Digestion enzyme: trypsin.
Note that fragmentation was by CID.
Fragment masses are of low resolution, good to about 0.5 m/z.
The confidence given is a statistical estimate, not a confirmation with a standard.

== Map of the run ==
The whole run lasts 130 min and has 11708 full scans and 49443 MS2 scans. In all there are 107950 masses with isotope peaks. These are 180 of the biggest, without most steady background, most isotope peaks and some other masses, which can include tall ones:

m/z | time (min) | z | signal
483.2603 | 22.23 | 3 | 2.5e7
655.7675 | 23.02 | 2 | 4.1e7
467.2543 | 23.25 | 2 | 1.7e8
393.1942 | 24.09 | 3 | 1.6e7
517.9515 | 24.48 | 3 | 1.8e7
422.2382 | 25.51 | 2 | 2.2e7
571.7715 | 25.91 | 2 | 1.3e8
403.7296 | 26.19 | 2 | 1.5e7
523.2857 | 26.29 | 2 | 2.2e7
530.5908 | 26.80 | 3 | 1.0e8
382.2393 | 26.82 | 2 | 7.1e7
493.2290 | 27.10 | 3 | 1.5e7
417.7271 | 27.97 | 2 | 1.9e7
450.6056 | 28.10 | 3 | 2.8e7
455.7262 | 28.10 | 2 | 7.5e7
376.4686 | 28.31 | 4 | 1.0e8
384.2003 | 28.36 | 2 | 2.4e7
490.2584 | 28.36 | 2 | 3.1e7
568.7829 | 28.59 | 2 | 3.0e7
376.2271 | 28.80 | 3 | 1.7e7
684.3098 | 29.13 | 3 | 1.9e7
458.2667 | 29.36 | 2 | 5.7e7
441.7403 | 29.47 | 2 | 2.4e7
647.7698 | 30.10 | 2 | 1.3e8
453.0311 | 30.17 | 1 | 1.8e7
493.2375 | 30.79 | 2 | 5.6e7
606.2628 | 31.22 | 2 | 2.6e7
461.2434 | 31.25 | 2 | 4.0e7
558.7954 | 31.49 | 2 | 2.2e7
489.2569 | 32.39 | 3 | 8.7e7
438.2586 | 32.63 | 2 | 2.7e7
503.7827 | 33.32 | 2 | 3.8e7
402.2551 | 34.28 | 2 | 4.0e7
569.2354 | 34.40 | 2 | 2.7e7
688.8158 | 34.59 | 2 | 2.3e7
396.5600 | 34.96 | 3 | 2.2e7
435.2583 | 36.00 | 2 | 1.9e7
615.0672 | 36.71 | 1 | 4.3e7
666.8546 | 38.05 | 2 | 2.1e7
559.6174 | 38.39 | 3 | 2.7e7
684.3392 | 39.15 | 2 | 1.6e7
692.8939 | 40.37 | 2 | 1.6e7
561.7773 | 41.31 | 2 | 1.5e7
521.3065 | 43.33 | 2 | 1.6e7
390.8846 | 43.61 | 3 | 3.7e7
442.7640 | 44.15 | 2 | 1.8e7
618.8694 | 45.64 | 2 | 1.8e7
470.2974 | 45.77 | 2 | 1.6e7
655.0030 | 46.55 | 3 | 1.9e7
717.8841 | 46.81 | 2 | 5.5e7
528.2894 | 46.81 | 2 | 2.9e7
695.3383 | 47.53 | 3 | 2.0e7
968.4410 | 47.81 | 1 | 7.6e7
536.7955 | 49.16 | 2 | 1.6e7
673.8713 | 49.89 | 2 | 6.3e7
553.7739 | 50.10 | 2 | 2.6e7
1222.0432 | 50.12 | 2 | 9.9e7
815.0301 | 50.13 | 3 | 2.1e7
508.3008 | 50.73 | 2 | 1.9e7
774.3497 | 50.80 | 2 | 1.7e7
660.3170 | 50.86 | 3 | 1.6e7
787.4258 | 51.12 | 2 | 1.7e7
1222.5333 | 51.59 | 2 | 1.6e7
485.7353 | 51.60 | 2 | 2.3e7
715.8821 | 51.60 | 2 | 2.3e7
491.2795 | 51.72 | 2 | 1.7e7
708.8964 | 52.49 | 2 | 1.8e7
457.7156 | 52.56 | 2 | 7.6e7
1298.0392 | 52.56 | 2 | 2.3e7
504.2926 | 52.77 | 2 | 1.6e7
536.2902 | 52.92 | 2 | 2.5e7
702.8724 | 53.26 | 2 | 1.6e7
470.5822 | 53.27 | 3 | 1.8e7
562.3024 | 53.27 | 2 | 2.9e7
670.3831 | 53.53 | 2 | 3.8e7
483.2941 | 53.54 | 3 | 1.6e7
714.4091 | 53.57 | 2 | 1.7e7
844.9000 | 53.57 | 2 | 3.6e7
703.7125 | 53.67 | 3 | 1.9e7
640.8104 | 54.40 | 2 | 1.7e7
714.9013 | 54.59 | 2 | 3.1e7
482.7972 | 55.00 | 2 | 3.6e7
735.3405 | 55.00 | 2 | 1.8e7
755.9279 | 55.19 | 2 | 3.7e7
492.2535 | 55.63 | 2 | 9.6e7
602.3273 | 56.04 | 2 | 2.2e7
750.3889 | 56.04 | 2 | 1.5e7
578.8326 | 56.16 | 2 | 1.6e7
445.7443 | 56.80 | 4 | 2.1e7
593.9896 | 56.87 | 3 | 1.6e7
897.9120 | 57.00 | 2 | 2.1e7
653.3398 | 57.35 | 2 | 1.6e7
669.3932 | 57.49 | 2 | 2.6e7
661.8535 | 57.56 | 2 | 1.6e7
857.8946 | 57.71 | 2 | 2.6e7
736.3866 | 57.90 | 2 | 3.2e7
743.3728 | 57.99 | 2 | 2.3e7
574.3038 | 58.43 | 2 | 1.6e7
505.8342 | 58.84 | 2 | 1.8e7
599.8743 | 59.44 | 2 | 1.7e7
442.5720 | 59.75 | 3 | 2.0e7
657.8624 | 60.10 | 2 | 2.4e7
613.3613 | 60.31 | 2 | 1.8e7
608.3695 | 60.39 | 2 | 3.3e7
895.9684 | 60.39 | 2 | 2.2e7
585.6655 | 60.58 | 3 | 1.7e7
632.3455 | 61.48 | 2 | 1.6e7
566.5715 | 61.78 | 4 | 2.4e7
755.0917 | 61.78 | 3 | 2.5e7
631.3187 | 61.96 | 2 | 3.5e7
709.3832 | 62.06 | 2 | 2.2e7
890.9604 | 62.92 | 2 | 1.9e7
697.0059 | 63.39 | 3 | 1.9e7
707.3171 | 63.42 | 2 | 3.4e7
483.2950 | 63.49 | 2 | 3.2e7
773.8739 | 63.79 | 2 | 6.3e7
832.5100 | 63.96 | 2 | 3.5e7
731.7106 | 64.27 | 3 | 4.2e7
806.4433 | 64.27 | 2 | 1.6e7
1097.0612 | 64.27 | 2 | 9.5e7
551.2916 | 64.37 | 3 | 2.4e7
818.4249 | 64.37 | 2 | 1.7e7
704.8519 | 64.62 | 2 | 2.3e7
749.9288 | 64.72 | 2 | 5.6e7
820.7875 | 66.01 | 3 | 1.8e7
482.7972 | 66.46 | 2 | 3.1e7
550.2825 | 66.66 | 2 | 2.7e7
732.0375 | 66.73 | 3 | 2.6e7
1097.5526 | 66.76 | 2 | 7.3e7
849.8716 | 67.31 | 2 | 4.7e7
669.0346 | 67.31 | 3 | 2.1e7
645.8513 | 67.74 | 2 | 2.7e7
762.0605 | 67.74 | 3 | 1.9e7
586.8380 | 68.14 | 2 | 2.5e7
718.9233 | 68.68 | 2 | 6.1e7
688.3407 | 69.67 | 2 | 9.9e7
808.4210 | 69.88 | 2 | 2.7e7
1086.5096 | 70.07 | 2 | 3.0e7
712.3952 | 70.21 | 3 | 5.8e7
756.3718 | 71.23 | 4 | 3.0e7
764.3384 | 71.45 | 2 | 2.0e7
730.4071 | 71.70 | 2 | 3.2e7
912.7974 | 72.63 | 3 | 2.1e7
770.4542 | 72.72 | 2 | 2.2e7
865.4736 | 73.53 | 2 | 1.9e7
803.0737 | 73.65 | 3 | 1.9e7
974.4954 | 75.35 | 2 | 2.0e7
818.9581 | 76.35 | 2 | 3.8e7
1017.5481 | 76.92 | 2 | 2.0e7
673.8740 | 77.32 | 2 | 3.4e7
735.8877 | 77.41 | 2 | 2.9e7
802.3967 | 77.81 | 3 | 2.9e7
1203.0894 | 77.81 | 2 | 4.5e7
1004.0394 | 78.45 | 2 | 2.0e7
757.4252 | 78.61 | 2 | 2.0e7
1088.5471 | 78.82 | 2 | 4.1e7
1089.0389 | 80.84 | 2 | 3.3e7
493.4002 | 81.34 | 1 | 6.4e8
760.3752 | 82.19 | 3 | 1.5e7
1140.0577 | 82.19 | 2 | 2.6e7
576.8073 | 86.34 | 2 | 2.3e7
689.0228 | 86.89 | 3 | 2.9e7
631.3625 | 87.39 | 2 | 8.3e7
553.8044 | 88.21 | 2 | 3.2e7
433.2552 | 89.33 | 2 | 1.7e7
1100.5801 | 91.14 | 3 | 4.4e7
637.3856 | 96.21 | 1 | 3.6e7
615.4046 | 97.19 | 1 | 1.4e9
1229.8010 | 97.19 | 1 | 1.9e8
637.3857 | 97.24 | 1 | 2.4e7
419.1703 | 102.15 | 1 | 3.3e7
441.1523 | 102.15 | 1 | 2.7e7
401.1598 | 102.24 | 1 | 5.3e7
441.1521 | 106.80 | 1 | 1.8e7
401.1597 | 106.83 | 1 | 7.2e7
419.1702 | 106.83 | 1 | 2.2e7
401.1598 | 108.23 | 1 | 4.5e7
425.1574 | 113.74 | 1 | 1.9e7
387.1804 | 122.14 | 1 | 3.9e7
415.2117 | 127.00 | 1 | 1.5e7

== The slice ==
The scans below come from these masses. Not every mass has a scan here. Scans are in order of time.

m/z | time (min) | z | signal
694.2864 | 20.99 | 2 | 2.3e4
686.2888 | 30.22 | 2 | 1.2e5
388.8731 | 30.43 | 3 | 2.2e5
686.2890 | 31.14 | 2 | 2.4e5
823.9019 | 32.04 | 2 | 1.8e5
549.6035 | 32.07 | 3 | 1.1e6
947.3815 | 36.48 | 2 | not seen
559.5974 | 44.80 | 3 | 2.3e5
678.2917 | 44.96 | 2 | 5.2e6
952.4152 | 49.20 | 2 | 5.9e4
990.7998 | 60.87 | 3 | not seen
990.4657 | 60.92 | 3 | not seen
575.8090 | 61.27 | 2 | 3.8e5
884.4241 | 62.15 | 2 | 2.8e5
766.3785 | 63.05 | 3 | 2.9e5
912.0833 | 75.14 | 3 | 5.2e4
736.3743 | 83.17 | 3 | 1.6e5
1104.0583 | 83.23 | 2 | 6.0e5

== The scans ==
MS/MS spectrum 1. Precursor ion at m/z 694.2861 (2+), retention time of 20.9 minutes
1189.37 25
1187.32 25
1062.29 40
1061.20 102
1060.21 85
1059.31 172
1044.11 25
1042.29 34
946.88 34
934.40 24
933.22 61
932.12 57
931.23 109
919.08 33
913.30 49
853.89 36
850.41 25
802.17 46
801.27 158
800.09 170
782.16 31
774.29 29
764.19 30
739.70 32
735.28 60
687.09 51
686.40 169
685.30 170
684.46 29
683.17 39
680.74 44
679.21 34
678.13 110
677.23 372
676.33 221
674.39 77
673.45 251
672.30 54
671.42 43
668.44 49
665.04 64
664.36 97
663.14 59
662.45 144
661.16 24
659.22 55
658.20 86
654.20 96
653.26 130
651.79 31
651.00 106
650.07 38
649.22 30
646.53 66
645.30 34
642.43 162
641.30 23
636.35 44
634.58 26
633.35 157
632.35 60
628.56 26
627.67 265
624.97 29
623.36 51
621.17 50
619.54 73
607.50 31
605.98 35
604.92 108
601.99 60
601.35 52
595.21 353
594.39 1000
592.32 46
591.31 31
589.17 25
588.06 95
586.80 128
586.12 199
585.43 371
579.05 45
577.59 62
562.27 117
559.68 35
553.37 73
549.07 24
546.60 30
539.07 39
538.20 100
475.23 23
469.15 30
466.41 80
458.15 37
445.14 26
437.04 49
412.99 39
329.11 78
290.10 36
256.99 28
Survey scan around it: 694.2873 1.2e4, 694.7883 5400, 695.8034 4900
Candidate: TVQQMM[Oxidation]DTM[Oxidation]DR (confidence 0.98)
Peak assignments:
594.39	y9(2+)
585.43	y9-18(2+)
1059.31	y8
685.30	p-18(2+)
800.09	y6
653.26	y5
931.23	y7
538.20	y4
588.06	b5
1060.21	y8 isotope
329.11	b3
933.22	b8-18
735.28	b6
932.12	y7 isotope
437.04	y3
913.30	y7-18
539.07	y4 isotope
290.10	y2
1042.29	y8-17
1187.32	y9
589.17	b5 isotope
850.41	b7
934.40	b8-18 isotope

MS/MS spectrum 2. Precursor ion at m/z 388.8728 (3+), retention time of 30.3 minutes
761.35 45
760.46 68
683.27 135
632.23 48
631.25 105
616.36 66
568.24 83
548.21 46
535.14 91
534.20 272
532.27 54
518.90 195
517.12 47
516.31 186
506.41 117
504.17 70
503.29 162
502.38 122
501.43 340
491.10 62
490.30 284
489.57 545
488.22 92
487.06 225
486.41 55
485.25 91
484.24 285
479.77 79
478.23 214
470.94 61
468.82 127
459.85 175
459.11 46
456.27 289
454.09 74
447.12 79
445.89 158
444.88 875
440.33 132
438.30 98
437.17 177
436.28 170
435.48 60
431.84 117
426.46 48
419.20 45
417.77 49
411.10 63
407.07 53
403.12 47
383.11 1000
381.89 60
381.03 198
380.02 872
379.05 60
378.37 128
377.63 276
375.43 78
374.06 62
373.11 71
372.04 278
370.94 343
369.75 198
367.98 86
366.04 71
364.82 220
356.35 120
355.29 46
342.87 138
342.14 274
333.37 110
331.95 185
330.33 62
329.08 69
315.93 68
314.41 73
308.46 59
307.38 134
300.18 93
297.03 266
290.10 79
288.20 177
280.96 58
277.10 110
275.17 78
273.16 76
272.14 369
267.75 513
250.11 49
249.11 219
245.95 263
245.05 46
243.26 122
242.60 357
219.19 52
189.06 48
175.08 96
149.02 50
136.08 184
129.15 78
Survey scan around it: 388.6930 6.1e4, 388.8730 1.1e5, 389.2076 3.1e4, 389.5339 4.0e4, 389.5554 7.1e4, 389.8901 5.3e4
Candidate: YLKPEPFDR (confidence 0.99)
Peak assignments:
383.11	p-18(3+)
444.88	y7(2+)
267.75	y4(2+)
501.43	y8(2+)
534.20	y4
364.82	b6(2+)
249.11	a2
136.08	Imm-Y
437.17	y3
277.10	b2
631.25	b5
175.08	y1
535.14	y4 isotope
290.10	y2
760.46	y6
632.23	b5 isotope

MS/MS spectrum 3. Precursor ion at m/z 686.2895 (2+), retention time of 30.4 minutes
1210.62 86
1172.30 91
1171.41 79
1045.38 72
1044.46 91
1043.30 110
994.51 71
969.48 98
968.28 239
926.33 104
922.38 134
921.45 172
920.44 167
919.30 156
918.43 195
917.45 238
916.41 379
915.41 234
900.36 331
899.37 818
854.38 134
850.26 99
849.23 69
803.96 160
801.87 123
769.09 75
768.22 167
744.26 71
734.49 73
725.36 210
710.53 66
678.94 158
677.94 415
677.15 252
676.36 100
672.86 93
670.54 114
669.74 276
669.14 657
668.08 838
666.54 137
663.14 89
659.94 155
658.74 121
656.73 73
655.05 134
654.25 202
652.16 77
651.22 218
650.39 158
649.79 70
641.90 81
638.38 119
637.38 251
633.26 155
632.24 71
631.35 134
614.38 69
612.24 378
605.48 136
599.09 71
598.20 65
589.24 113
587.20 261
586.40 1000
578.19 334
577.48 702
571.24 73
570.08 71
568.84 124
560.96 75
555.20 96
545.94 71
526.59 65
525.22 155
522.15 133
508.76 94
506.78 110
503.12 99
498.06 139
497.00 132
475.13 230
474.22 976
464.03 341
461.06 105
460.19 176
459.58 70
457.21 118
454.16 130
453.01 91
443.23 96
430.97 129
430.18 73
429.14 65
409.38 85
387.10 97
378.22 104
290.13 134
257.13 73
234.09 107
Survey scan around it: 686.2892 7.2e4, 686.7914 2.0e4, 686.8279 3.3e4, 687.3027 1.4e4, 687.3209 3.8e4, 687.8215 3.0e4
Against scan 1, this peptide measures about 15.99 Da lighter. The peaks in common include that scan's b7 and y2. Moved by the same mass: scan 1's y4 to 522.15, y5 to 637.38, y7 to 915.41, y8 to 1043.30, y9 to 1171.41.
Candidate: TVQQM[Oxidation]MDTMDR (confidence 0.90); TVQQMM[Oxidation]DTMDR (confidence 0.10)
Peak assignments, assuming the first:
586.40	y9(2+)
677.15	p-18(2+)
637.38	y5
915.41	y7
768.22	y6
290.13	y2
522.15	y4
638.38	y5 isotope
457.21	b4
1043.30	y8
850.26	b7
1044.46	y8 isotope
1171.41	y9
769.09	y6 isotope
429.14	a4

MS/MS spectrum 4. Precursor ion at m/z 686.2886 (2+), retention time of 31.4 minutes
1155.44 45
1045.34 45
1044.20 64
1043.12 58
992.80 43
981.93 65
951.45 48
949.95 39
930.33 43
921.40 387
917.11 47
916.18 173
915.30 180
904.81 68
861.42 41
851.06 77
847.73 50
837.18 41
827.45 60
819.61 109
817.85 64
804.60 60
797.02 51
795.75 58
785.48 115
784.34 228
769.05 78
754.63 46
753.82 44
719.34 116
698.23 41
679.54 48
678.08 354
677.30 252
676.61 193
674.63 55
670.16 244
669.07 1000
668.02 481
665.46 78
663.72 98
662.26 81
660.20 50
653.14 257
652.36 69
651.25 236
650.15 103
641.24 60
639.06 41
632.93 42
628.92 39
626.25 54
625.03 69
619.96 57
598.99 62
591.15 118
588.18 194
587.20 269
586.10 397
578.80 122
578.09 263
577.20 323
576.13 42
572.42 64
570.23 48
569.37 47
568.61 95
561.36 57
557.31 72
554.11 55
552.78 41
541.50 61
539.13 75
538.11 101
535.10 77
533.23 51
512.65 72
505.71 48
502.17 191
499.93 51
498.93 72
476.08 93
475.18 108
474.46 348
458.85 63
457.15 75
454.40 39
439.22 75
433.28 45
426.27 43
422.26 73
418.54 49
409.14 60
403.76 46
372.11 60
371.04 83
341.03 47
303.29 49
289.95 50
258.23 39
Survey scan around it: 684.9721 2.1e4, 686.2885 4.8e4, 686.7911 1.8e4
The same precursor as scan 3. A modification may sit on another residue here, which would move the fragments between the two sites. The peaks in common include scan 3's b4, y7 and y9(2+).
Candidate: TVQQMMDTM[Oxidation]DR (confidence 0.98)
Peak assignments:
586.10	y9(2+)
678.08	p-17(2+)
577.20	y9-18(2+)
653.14	y5
677.30	p-18(2+)
784.34	y6
915.30	y7
719.34	b6
785.48	y6 isotope
538.11	y4
439.22	b4-18
457.15	b4
570.23	b5-18

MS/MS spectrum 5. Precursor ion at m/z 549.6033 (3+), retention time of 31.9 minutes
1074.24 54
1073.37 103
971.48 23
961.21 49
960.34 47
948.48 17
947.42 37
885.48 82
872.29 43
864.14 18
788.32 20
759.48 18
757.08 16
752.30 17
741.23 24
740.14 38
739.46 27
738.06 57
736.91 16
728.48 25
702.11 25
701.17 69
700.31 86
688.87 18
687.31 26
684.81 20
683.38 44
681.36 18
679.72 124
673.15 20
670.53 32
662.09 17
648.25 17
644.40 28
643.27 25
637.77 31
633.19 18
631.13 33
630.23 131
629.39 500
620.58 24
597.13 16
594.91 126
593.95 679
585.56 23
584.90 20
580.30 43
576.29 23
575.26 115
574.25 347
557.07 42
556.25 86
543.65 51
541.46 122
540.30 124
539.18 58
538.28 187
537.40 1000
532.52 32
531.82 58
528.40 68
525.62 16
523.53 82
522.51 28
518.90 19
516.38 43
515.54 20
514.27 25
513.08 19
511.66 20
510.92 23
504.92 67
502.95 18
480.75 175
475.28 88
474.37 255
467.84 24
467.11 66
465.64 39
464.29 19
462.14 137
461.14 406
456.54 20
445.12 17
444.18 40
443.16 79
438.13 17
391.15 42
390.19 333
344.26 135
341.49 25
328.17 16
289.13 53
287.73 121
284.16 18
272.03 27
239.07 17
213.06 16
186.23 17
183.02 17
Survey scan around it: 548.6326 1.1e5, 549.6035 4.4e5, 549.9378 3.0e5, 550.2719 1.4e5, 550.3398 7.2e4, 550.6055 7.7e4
Candidate: THAC[Carbamidomethyl]TEPYIIATNR (confidence 0.85)
Peak assignments:
537.40	b9(2+)
593.95	b10(2+)
629.39	b11(2+)
461.14	y4
574.25	y5
390.19	y3
474.37	y8(2+)
480.75	b8(2+)
462.14	y4 isotope
344.26	y6(2+)
679.72	b12(2+)
287.73	y5(2+)
575.26	y5 isotope
1073.37	b9
556.25	y5-18
700.31	b6
443.16	y4-18
1074.24	b9 isotope
289.13	y2
960.34	b8
391.15	y3 isotope
557.07	y5-18 isotope
947.42	y8
272.03	y2-17
687.31	y6
948.48	y8 isotope

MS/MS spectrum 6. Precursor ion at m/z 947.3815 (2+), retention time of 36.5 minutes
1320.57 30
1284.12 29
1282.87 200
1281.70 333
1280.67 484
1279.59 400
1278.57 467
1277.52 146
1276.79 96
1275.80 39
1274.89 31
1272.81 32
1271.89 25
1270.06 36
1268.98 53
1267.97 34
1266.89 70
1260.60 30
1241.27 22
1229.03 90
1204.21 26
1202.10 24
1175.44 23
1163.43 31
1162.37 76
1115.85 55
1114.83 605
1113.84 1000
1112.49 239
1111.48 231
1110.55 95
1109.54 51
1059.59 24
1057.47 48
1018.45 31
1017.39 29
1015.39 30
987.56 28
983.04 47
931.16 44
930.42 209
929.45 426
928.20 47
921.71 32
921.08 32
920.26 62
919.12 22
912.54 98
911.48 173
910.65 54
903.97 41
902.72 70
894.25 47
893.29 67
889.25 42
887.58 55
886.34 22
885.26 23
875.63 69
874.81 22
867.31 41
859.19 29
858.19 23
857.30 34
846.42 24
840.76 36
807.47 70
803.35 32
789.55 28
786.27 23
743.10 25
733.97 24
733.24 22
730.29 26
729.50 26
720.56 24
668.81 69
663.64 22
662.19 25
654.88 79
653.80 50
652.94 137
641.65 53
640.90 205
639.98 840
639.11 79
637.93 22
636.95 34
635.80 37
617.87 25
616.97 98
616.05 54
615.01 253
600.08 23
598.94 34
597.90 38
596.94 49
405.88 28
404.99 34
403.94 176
Candidate: no peptide assigned

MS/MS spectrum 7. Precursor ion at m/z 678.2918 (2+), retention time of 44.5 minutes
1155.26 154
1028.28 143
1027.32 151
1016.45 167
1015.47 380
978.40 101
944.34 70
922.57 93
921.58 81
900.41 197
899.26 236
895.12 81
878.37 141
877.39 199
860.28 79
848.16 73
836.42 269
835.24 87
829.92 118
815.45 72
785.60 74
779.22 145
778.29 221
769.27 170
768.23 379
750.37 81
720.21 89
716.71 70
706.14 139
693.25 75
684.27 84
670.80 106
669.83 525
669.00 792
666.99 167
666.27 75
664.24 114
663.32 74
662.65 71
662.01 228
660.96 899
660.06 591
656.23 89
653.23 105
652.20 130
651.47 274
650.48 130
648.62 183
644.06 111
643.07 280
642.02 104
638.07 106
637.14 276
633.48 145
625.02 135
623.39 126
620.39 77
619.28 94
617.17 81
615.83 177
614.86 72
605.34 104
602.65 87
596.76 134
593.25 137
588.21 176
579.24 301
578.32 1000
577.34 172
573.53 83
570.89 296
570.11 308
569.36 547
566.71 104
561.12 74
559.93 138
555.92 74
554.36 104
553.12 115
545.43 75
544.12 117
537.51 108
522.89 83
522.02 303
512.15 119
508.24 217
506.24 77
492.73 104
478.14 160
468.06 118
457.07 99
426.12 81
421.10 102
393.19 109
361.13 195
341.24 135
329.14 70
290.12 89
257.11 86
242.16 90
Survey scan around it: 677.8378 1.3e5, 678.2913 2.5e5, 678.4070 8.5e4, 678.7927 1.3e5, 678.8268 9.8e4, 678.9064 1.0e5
Relative to scan 4, the neutral mass is about 15.99 Da lighter. Recurring here: scan 4's b4. Moved by the same mass, divided by the ion's charge: scan 4's y4 to 522.02, y5 to 637.14, y6 to 768.23, y7 to 899.26, y9(2+) to 578.32.
Candidate: TVQQMMDTMDR (confidence 0.99)
Peak assignments:
578.32	y9(2+)
669.00	p-18(2+)
768.23	y6
522.02	y4
637.14	y5
899.26	y7
588.21	b5
769.27	y6 isotope
1155.26	y9
1027.32	y8
638.07	y5 isotope
421.10	y3
457.07	b4
290.12	y2
522.89	y4 isotope
329.14	b3

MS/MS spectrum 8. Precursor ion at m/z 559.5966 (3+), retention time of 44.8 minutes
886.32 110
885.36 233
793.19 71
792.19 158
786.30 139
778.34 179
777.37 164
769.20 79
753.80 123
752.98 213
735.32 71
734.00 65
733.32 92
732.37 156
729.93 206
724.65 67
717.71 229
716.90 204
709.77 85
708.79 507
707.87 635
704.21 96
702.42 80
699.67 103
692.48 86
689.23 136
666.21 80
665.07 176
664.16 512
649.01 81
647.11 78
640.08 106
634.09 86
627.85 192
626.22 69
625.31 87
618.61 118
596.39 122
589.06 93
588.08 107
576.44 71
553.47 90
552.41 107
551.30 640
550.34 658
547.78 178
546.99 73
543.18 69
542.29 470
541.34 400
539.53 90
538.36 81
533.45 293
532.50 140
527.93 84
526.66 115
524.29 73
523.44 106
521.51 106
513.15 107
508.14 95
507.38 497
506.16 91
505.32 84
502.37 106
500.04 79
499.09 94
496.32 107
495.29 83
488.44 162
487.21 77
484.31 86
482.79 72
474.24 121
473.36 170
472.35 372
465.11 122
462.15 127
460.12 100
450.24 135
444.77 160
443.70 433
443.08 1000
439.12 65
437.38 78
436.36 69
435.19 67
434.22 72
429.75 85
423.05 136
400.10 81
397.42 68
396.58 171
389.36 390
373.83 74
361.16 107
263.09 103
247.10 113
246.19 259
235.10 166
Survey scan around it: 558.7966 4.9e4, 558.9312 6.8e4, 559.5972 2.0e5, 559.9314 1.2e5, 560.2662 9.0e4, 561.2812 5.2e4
Candidate: DFC[Carbamidomethyl]QLKPYYTDAR (confidence 0.99)
Peak assignments:
443.08	y7(2+)
707.87	y11(2+)
664.16	b5
507.38	y8(2+)
472.35	y11(3+)
246.19	y2
885.36	y7
627.85	y10(2+)
665.07	b5 isotope
235.10	a2
423.05	b3
462.15	y4
886.32	y7 isotope
361.16	y3
263.09	b2
625.31	y5
434.22	y7-18(2+)

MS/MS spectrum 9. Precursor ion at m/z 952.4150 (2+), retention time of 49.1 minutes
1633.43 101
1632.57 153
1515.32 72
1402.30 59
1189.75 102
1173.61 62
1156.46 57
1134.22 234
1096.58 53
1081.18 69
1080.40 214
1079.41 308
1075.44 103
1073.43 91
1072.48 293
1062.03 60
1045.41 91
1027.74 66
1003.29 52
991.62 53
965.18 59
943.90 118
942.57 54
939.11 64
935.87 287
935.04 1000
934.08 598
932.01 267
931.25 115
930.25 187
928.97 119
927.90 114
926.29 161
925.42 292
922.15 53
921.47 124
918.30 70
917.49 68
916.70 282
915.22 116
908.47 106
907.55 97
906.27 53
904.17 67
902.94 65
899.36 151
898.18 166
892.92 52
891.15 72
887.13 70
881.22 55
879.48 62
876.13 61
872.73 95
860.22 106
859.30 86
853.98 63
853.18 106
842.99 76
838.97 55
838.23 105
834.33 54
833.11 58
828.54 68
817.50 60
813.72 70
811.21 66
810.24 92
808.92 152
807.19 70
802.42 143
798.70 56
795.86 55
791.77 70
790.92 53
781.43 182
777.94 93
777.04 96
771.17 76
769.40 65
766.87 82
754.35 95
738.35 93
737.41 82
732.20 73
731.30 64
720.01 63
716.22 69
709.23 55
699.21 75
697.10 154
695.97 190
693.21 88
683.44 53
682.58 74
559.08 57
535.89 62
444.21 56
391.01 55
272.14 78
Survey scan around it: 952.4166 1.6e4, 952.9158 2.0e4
Candidate: VENSGPWGFAGANDDDPR (confidence 0.90)
Peak assignments:
1134.22	y11
930.25	y9
781.43	y15(2+)
1632.57	b16
802.42	y7
931.25	y9 isotope
838.23	y16(2+)
1633.43	b16 isotope
810.24	b8-17
1045.41	b10
859.30	y8
272.14	y2
902.94	y17(2+)
731.30	y6
1173.61	b12
1156.46	b12-17
709.23	y13(2+)

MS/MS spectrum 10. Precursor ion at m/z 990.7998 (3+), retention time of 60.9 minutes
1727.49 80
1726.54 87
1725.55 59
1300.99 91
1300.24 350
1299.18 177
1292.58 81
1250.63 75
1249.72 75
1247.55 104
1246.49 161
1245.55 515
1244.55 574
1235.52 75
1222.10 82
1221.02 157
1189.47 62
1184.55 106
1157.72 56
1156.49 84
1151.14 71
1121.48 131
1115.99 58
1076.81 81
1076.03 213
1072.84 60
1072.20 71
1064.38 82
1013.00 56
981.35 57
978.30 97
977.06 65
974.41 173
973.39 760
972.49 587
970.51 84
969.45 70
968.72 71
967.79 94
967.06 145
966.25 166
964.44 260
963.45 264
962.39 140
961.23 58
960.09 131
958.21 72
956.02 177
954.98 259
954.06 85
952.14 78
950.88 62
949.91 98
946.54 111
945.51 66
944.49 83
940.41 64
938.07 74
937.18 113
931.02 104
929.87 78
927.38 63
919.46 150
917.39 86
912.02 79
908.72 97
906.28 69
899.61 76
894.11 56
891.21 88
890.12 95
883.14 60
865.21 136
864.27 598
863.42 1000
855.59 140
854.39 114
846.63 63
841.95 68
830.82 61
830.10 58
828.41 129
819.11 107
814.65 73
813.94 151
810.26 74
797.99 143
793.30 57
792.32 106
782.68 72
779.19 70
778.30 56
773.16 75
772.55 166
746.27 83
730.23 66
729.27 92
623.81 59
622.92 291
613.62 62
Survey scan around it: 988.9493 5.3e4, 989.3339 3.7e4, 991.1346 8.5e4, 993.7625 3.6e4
Candidate: GAMDPSNYYAHGYQAVPGYVVAEGTPVR as its M+1 isotope (confidence 0.80)
Peak assignments:
863.42	b16(2+)
1244.55	y12
1245.55	y12 isotope
1300.24	b25(2+)
622.92	y12(2+)
1221.02	b23(2+)
813.94	b15(2+)
1121.48	b21(2+)
828.41	y8
854.39	b16-18(2+)
729.27	y7
1156.49	b22(2+)
912.02	b17(2+)
940.41	b18(2+)
927.38	y9
1189.47	b11-18
981.35	b9-18
778.30	b14(2+)

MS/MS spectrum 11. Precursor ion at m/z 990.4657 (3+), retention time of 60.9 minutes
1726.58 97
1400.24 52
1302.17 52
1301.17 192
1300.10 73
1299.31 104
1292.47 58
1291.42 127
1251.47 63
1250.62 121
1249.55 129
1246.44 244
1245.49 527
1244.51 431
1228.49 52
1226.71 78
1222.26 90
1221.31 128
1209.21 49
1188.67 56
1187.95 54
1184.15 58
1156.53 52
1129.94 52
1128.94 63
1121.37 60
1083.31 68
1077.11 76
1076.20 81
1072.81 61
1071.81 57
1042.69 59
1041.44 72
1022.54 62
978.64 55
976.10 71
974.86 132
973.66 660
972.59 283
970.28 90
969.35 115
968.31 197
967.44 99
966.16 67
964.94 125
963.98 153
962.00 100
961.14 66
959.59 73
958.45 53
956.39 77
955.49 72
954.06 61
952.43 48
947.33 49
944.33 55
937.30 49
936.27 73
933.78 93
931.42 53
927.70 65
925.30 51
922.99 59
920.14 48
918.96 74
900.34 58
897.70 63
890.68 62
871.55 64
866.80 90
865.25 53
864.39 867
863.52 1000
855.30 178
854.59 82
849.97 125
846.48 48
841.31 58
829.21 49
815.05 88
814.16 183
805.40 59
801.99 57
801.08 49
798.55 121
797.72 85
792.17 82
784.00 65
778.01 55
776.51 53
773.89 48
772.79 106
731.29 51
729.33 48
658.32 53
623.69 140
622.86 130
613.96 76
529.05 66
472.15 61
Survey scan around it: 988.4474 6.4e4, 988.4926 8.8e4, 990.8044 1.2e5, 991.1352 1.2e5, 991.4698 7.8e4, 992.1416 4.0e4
Candidate: GAMDPSNYYAHGYQAVPGYVVAEGTPVR (confidence 0.90)
Peak assignments:
863.52	b16(2+)
1244.51	y12
814.16	b15(2+)
622.86	y12(2+)
1249.55	b24(2+) or y23(2+)
1221.31	b23(2+)
854.59	b16-18(2+)
1226.71	y12-18
927.70	y9
658.32	y6
1156.53	b22(2+)
729.33	y7

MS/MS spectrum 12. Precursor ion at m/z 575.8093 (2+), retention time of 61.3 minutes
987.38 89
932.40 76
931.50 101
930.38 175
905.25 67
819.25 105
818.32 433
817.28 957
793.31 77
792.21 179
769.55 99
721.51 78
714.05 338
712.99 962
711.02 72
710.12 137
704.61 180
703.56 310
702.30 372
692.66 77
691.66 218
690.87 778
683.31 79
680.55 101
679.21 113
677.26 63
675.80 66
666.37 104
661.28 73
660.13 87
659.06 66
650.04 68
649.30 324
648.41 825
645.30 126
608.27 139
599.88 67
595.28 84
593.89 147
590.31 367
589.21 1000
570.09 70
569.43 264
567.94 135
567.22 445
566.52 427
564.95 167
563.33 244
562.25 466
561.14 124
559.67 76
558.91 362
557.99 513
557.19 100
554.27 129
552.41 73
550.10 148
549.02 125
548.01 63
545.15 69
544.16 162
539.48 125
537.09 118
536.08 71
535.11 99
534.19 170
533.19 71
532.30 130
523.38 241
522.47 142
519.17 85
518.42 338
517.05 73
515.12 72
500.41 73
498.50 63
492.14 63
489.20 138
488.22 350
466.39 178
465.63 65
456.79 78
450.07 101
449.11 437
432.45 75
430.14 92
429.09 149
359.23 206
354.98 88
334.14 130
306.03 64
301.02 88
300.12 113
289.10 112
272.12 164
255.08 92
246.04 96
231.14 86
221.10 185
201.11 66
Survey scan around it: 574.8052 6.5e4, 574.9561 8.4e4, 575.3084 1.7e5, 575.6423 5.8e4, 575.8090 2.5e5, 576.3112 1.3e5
Candidate: YGIDLTELAR (confidence 0.99)
Peak assignments:
589.21	y5
817.28	y7
562.25	b5
567.22	p-18(2+)
449.11	b4
818.32	y7 isotope
702.30	y6
590.31	y5 isotope
488.22	y4
359.23	y3
221.10	b2
792.21	b7
930.38	y8
544.16	b5-18
489.20	y4 isotope
334.14	b3
645.30	b6-18
931.50	y8 isotope
450.07	b4 isotope
246.04	y2
987.38	y9
793.31	b7 isotope
545.15	b5-18 isotope
905.25	b8
306.03	a3

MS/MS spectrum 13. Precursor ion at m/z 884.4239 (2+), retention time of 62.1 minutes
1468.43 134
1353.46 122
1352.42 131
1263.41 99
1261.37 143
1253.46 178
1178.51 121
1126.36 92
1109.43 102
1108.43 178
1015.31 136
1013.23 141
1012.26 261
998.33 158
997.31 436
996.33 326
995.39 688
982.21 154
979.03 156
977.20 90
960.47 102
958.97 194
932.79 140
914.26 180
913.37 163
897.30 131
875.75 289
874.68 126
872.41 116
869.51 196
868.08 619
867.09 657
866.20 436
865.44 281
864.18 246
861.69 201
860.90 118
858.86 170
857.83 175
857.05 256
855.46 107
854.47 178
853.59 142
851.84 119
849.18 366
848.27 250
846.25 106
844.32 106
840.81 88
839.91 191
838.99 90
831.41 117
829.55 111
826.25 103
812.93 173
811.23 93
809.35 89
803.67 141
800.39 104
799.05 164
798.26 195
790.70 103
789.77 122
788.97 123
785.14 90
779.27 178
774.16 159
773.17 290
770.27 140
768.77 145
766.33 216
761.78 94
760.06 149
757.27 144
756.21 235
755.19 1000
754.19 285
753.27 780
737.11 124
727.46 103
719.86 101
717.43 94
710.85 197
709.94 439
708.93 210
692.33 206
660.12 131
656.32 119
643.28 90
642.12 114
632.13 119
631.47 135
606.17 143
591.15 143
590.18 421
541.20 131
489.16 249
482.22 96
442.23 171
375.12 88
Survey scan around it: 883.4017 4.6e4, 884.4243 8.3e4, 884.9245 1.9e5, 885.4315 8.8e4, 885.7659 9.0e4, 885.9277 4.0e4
Candidate: TAGADDEILEYTNSLR (confidence 0.99)
Peak assignments:
755.19	b8-18
753.27	y6
995.39	y8
997.31	b10-18
590.18	y5
996.33	y8 isotope
773.17	b8
754.19	y6 isotope
489.16	y4
756.21	b8-18 isotope
798.26	y14(2+)
1108.43	y9
774.16	b8 isotope
998.33	b10-18 isotope
591.15	y5 isotope
1015.31	b10
660.12	b7
1352.42	y11
1353.46	y11 isotope
1178.51	b11
632.13	a7
642.12	b7-18
1109.43	y9 isotope
375.12	y3

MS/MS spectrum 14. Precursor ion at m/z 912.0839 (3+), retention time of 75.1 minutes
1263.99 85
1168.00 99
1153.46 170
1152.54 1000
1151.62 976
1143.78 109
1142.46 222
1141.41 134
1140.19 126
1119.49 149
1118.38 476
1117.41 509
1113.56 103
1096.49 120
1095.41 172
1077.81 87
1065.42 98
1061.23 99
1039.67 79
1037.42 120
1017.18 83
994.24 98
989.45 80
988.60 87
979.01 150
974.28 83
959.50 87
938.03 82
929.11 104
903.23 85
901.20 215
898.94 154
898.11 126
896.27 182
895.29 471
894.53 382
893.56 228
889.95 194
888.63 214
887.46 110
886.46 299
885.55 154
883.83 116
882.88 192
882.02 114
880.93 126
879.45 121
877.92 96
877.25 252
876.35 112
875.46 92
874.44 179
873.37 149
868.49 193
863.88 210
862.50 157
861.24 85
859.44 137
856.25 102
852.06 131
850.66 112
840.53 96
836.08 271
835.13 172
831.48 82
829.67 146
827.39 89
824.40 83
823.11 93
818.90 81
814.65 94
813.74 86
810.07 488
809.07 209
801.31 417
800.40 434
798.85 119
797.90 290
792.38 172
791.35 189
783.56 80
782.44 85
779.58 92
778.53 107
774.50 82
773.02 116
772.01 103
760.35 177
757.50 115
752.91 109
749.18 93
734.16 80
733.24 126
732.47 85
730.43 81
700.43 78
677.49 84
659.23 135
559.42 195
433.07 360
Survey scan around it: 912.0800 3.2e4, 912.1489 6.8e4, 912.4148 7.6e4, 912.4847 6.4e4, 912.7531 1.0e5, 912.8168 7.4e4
Candidate: no reliable match

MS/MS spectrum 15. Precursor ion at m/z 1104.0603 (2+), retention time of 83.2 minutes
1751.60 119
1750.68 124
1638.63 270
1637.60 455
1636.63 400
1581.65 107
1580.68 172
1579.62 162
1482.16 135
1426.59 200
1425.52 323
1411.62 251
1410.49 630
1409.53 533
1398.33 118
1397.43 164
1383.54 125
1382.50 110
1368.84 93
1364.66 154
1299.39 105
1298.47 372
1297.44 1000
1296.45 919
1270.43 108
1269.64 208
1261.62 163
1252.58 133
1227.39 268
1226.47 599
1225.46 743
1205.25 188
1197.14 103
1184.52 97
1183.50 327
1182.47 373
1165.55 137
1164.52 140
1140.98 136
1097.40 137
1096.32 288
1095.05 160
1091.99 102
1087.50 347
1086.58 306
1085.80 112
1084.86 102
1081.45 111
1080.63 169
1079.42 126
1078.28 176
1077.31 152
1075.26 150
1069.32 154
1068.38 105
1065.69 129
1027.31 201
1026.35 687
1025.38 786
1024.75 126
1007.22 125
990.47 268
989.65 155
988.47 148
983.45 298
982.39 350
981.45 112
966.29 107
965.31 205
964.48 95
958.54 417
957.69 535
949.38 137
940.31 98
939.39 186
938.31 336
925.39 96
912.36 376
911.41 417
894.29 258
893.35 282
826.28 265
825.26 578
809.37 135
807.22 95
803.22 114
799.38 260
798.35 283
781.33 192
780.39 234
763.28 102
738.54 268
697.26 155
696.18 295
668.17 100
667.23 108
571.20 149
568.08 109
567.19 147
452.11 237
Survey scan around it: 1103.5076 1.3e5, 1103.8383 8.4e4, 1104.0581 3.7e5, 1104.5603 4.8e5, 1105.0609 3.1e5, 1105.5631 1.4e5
Candidate: LDTQLGGLLAEASLEEDFTGK (confidence 0.99)
Peak assignments:
1296.45	y12
1025.38	y9
1225.46	y11
1226.47	y11 isotope
825.26	y7
1409.53	y13
1637.60	y16 isotope
911.41	b9
1636.63	y16
1182.47	b12
982.39	b10
938.31	y8
1183.50	b12 isotope
696.18	y6
1096.32	y10
798.35	b8
893.35	b9-18
826.28	y7 isotope
452.11	y4
1269.64	b13
1580.68	y15 isotope
1579.62	y15
1095.05	p-18(2+)
697.26	y6 isotope
1364.66	b14-18
571.20	b5
567.19	y5
1164.52	b12-18
1097.40	y10 isotope
1252.58	b13-17
667.23	b7-18
807.22	y7-18
964.48	b10-18

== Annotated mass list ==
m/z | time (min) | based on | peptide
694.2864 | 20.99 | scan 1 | TVQQMM[Oxidation]DTM[Oxidation]DR
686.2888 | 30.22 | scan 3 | TVQQM[Oxidation]MDTMDR (site uncertain)
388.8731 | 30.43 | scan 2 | YLKPEPFDR
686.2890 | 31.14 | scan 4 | TVQQMMDTM[Oxidation]DR
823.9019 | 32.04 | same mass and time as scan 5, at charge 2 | THAC[Carbamidomethyl]TEPYIIATNR
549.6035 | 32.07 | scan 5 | THAC[Carbamidomethyl]TEPYIIATNR
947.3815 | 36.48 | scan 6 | unknown
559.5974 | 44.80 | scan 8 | DFC[Carbamidomethyl]QLKPYYTDAR
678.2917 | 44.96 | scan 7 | TVQQMMDTMDR
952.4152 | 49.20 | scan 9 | VENSGPWGFAGANDDDPR
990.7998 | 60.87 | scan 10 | GAMDPSNYYAHGYQAVPGYVVAEGTPVR as its M+1 isotope (uncertain)
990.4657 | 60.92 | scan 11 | GAMDPSNYYAHGYQAVPGYVVAEGTPVR
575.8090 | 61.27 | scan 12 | YGIDLTELAR
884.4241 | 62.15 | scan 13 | TAGADDEILEYTNSLR
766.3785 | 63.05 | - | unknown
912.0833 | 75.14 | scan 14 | unknown
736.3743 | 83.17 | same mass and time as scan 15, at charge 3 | LDTQLGGLLAEASLEEDFTGK
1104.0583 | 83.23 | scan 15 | LDTQLGGLLAEASLEEDFTGK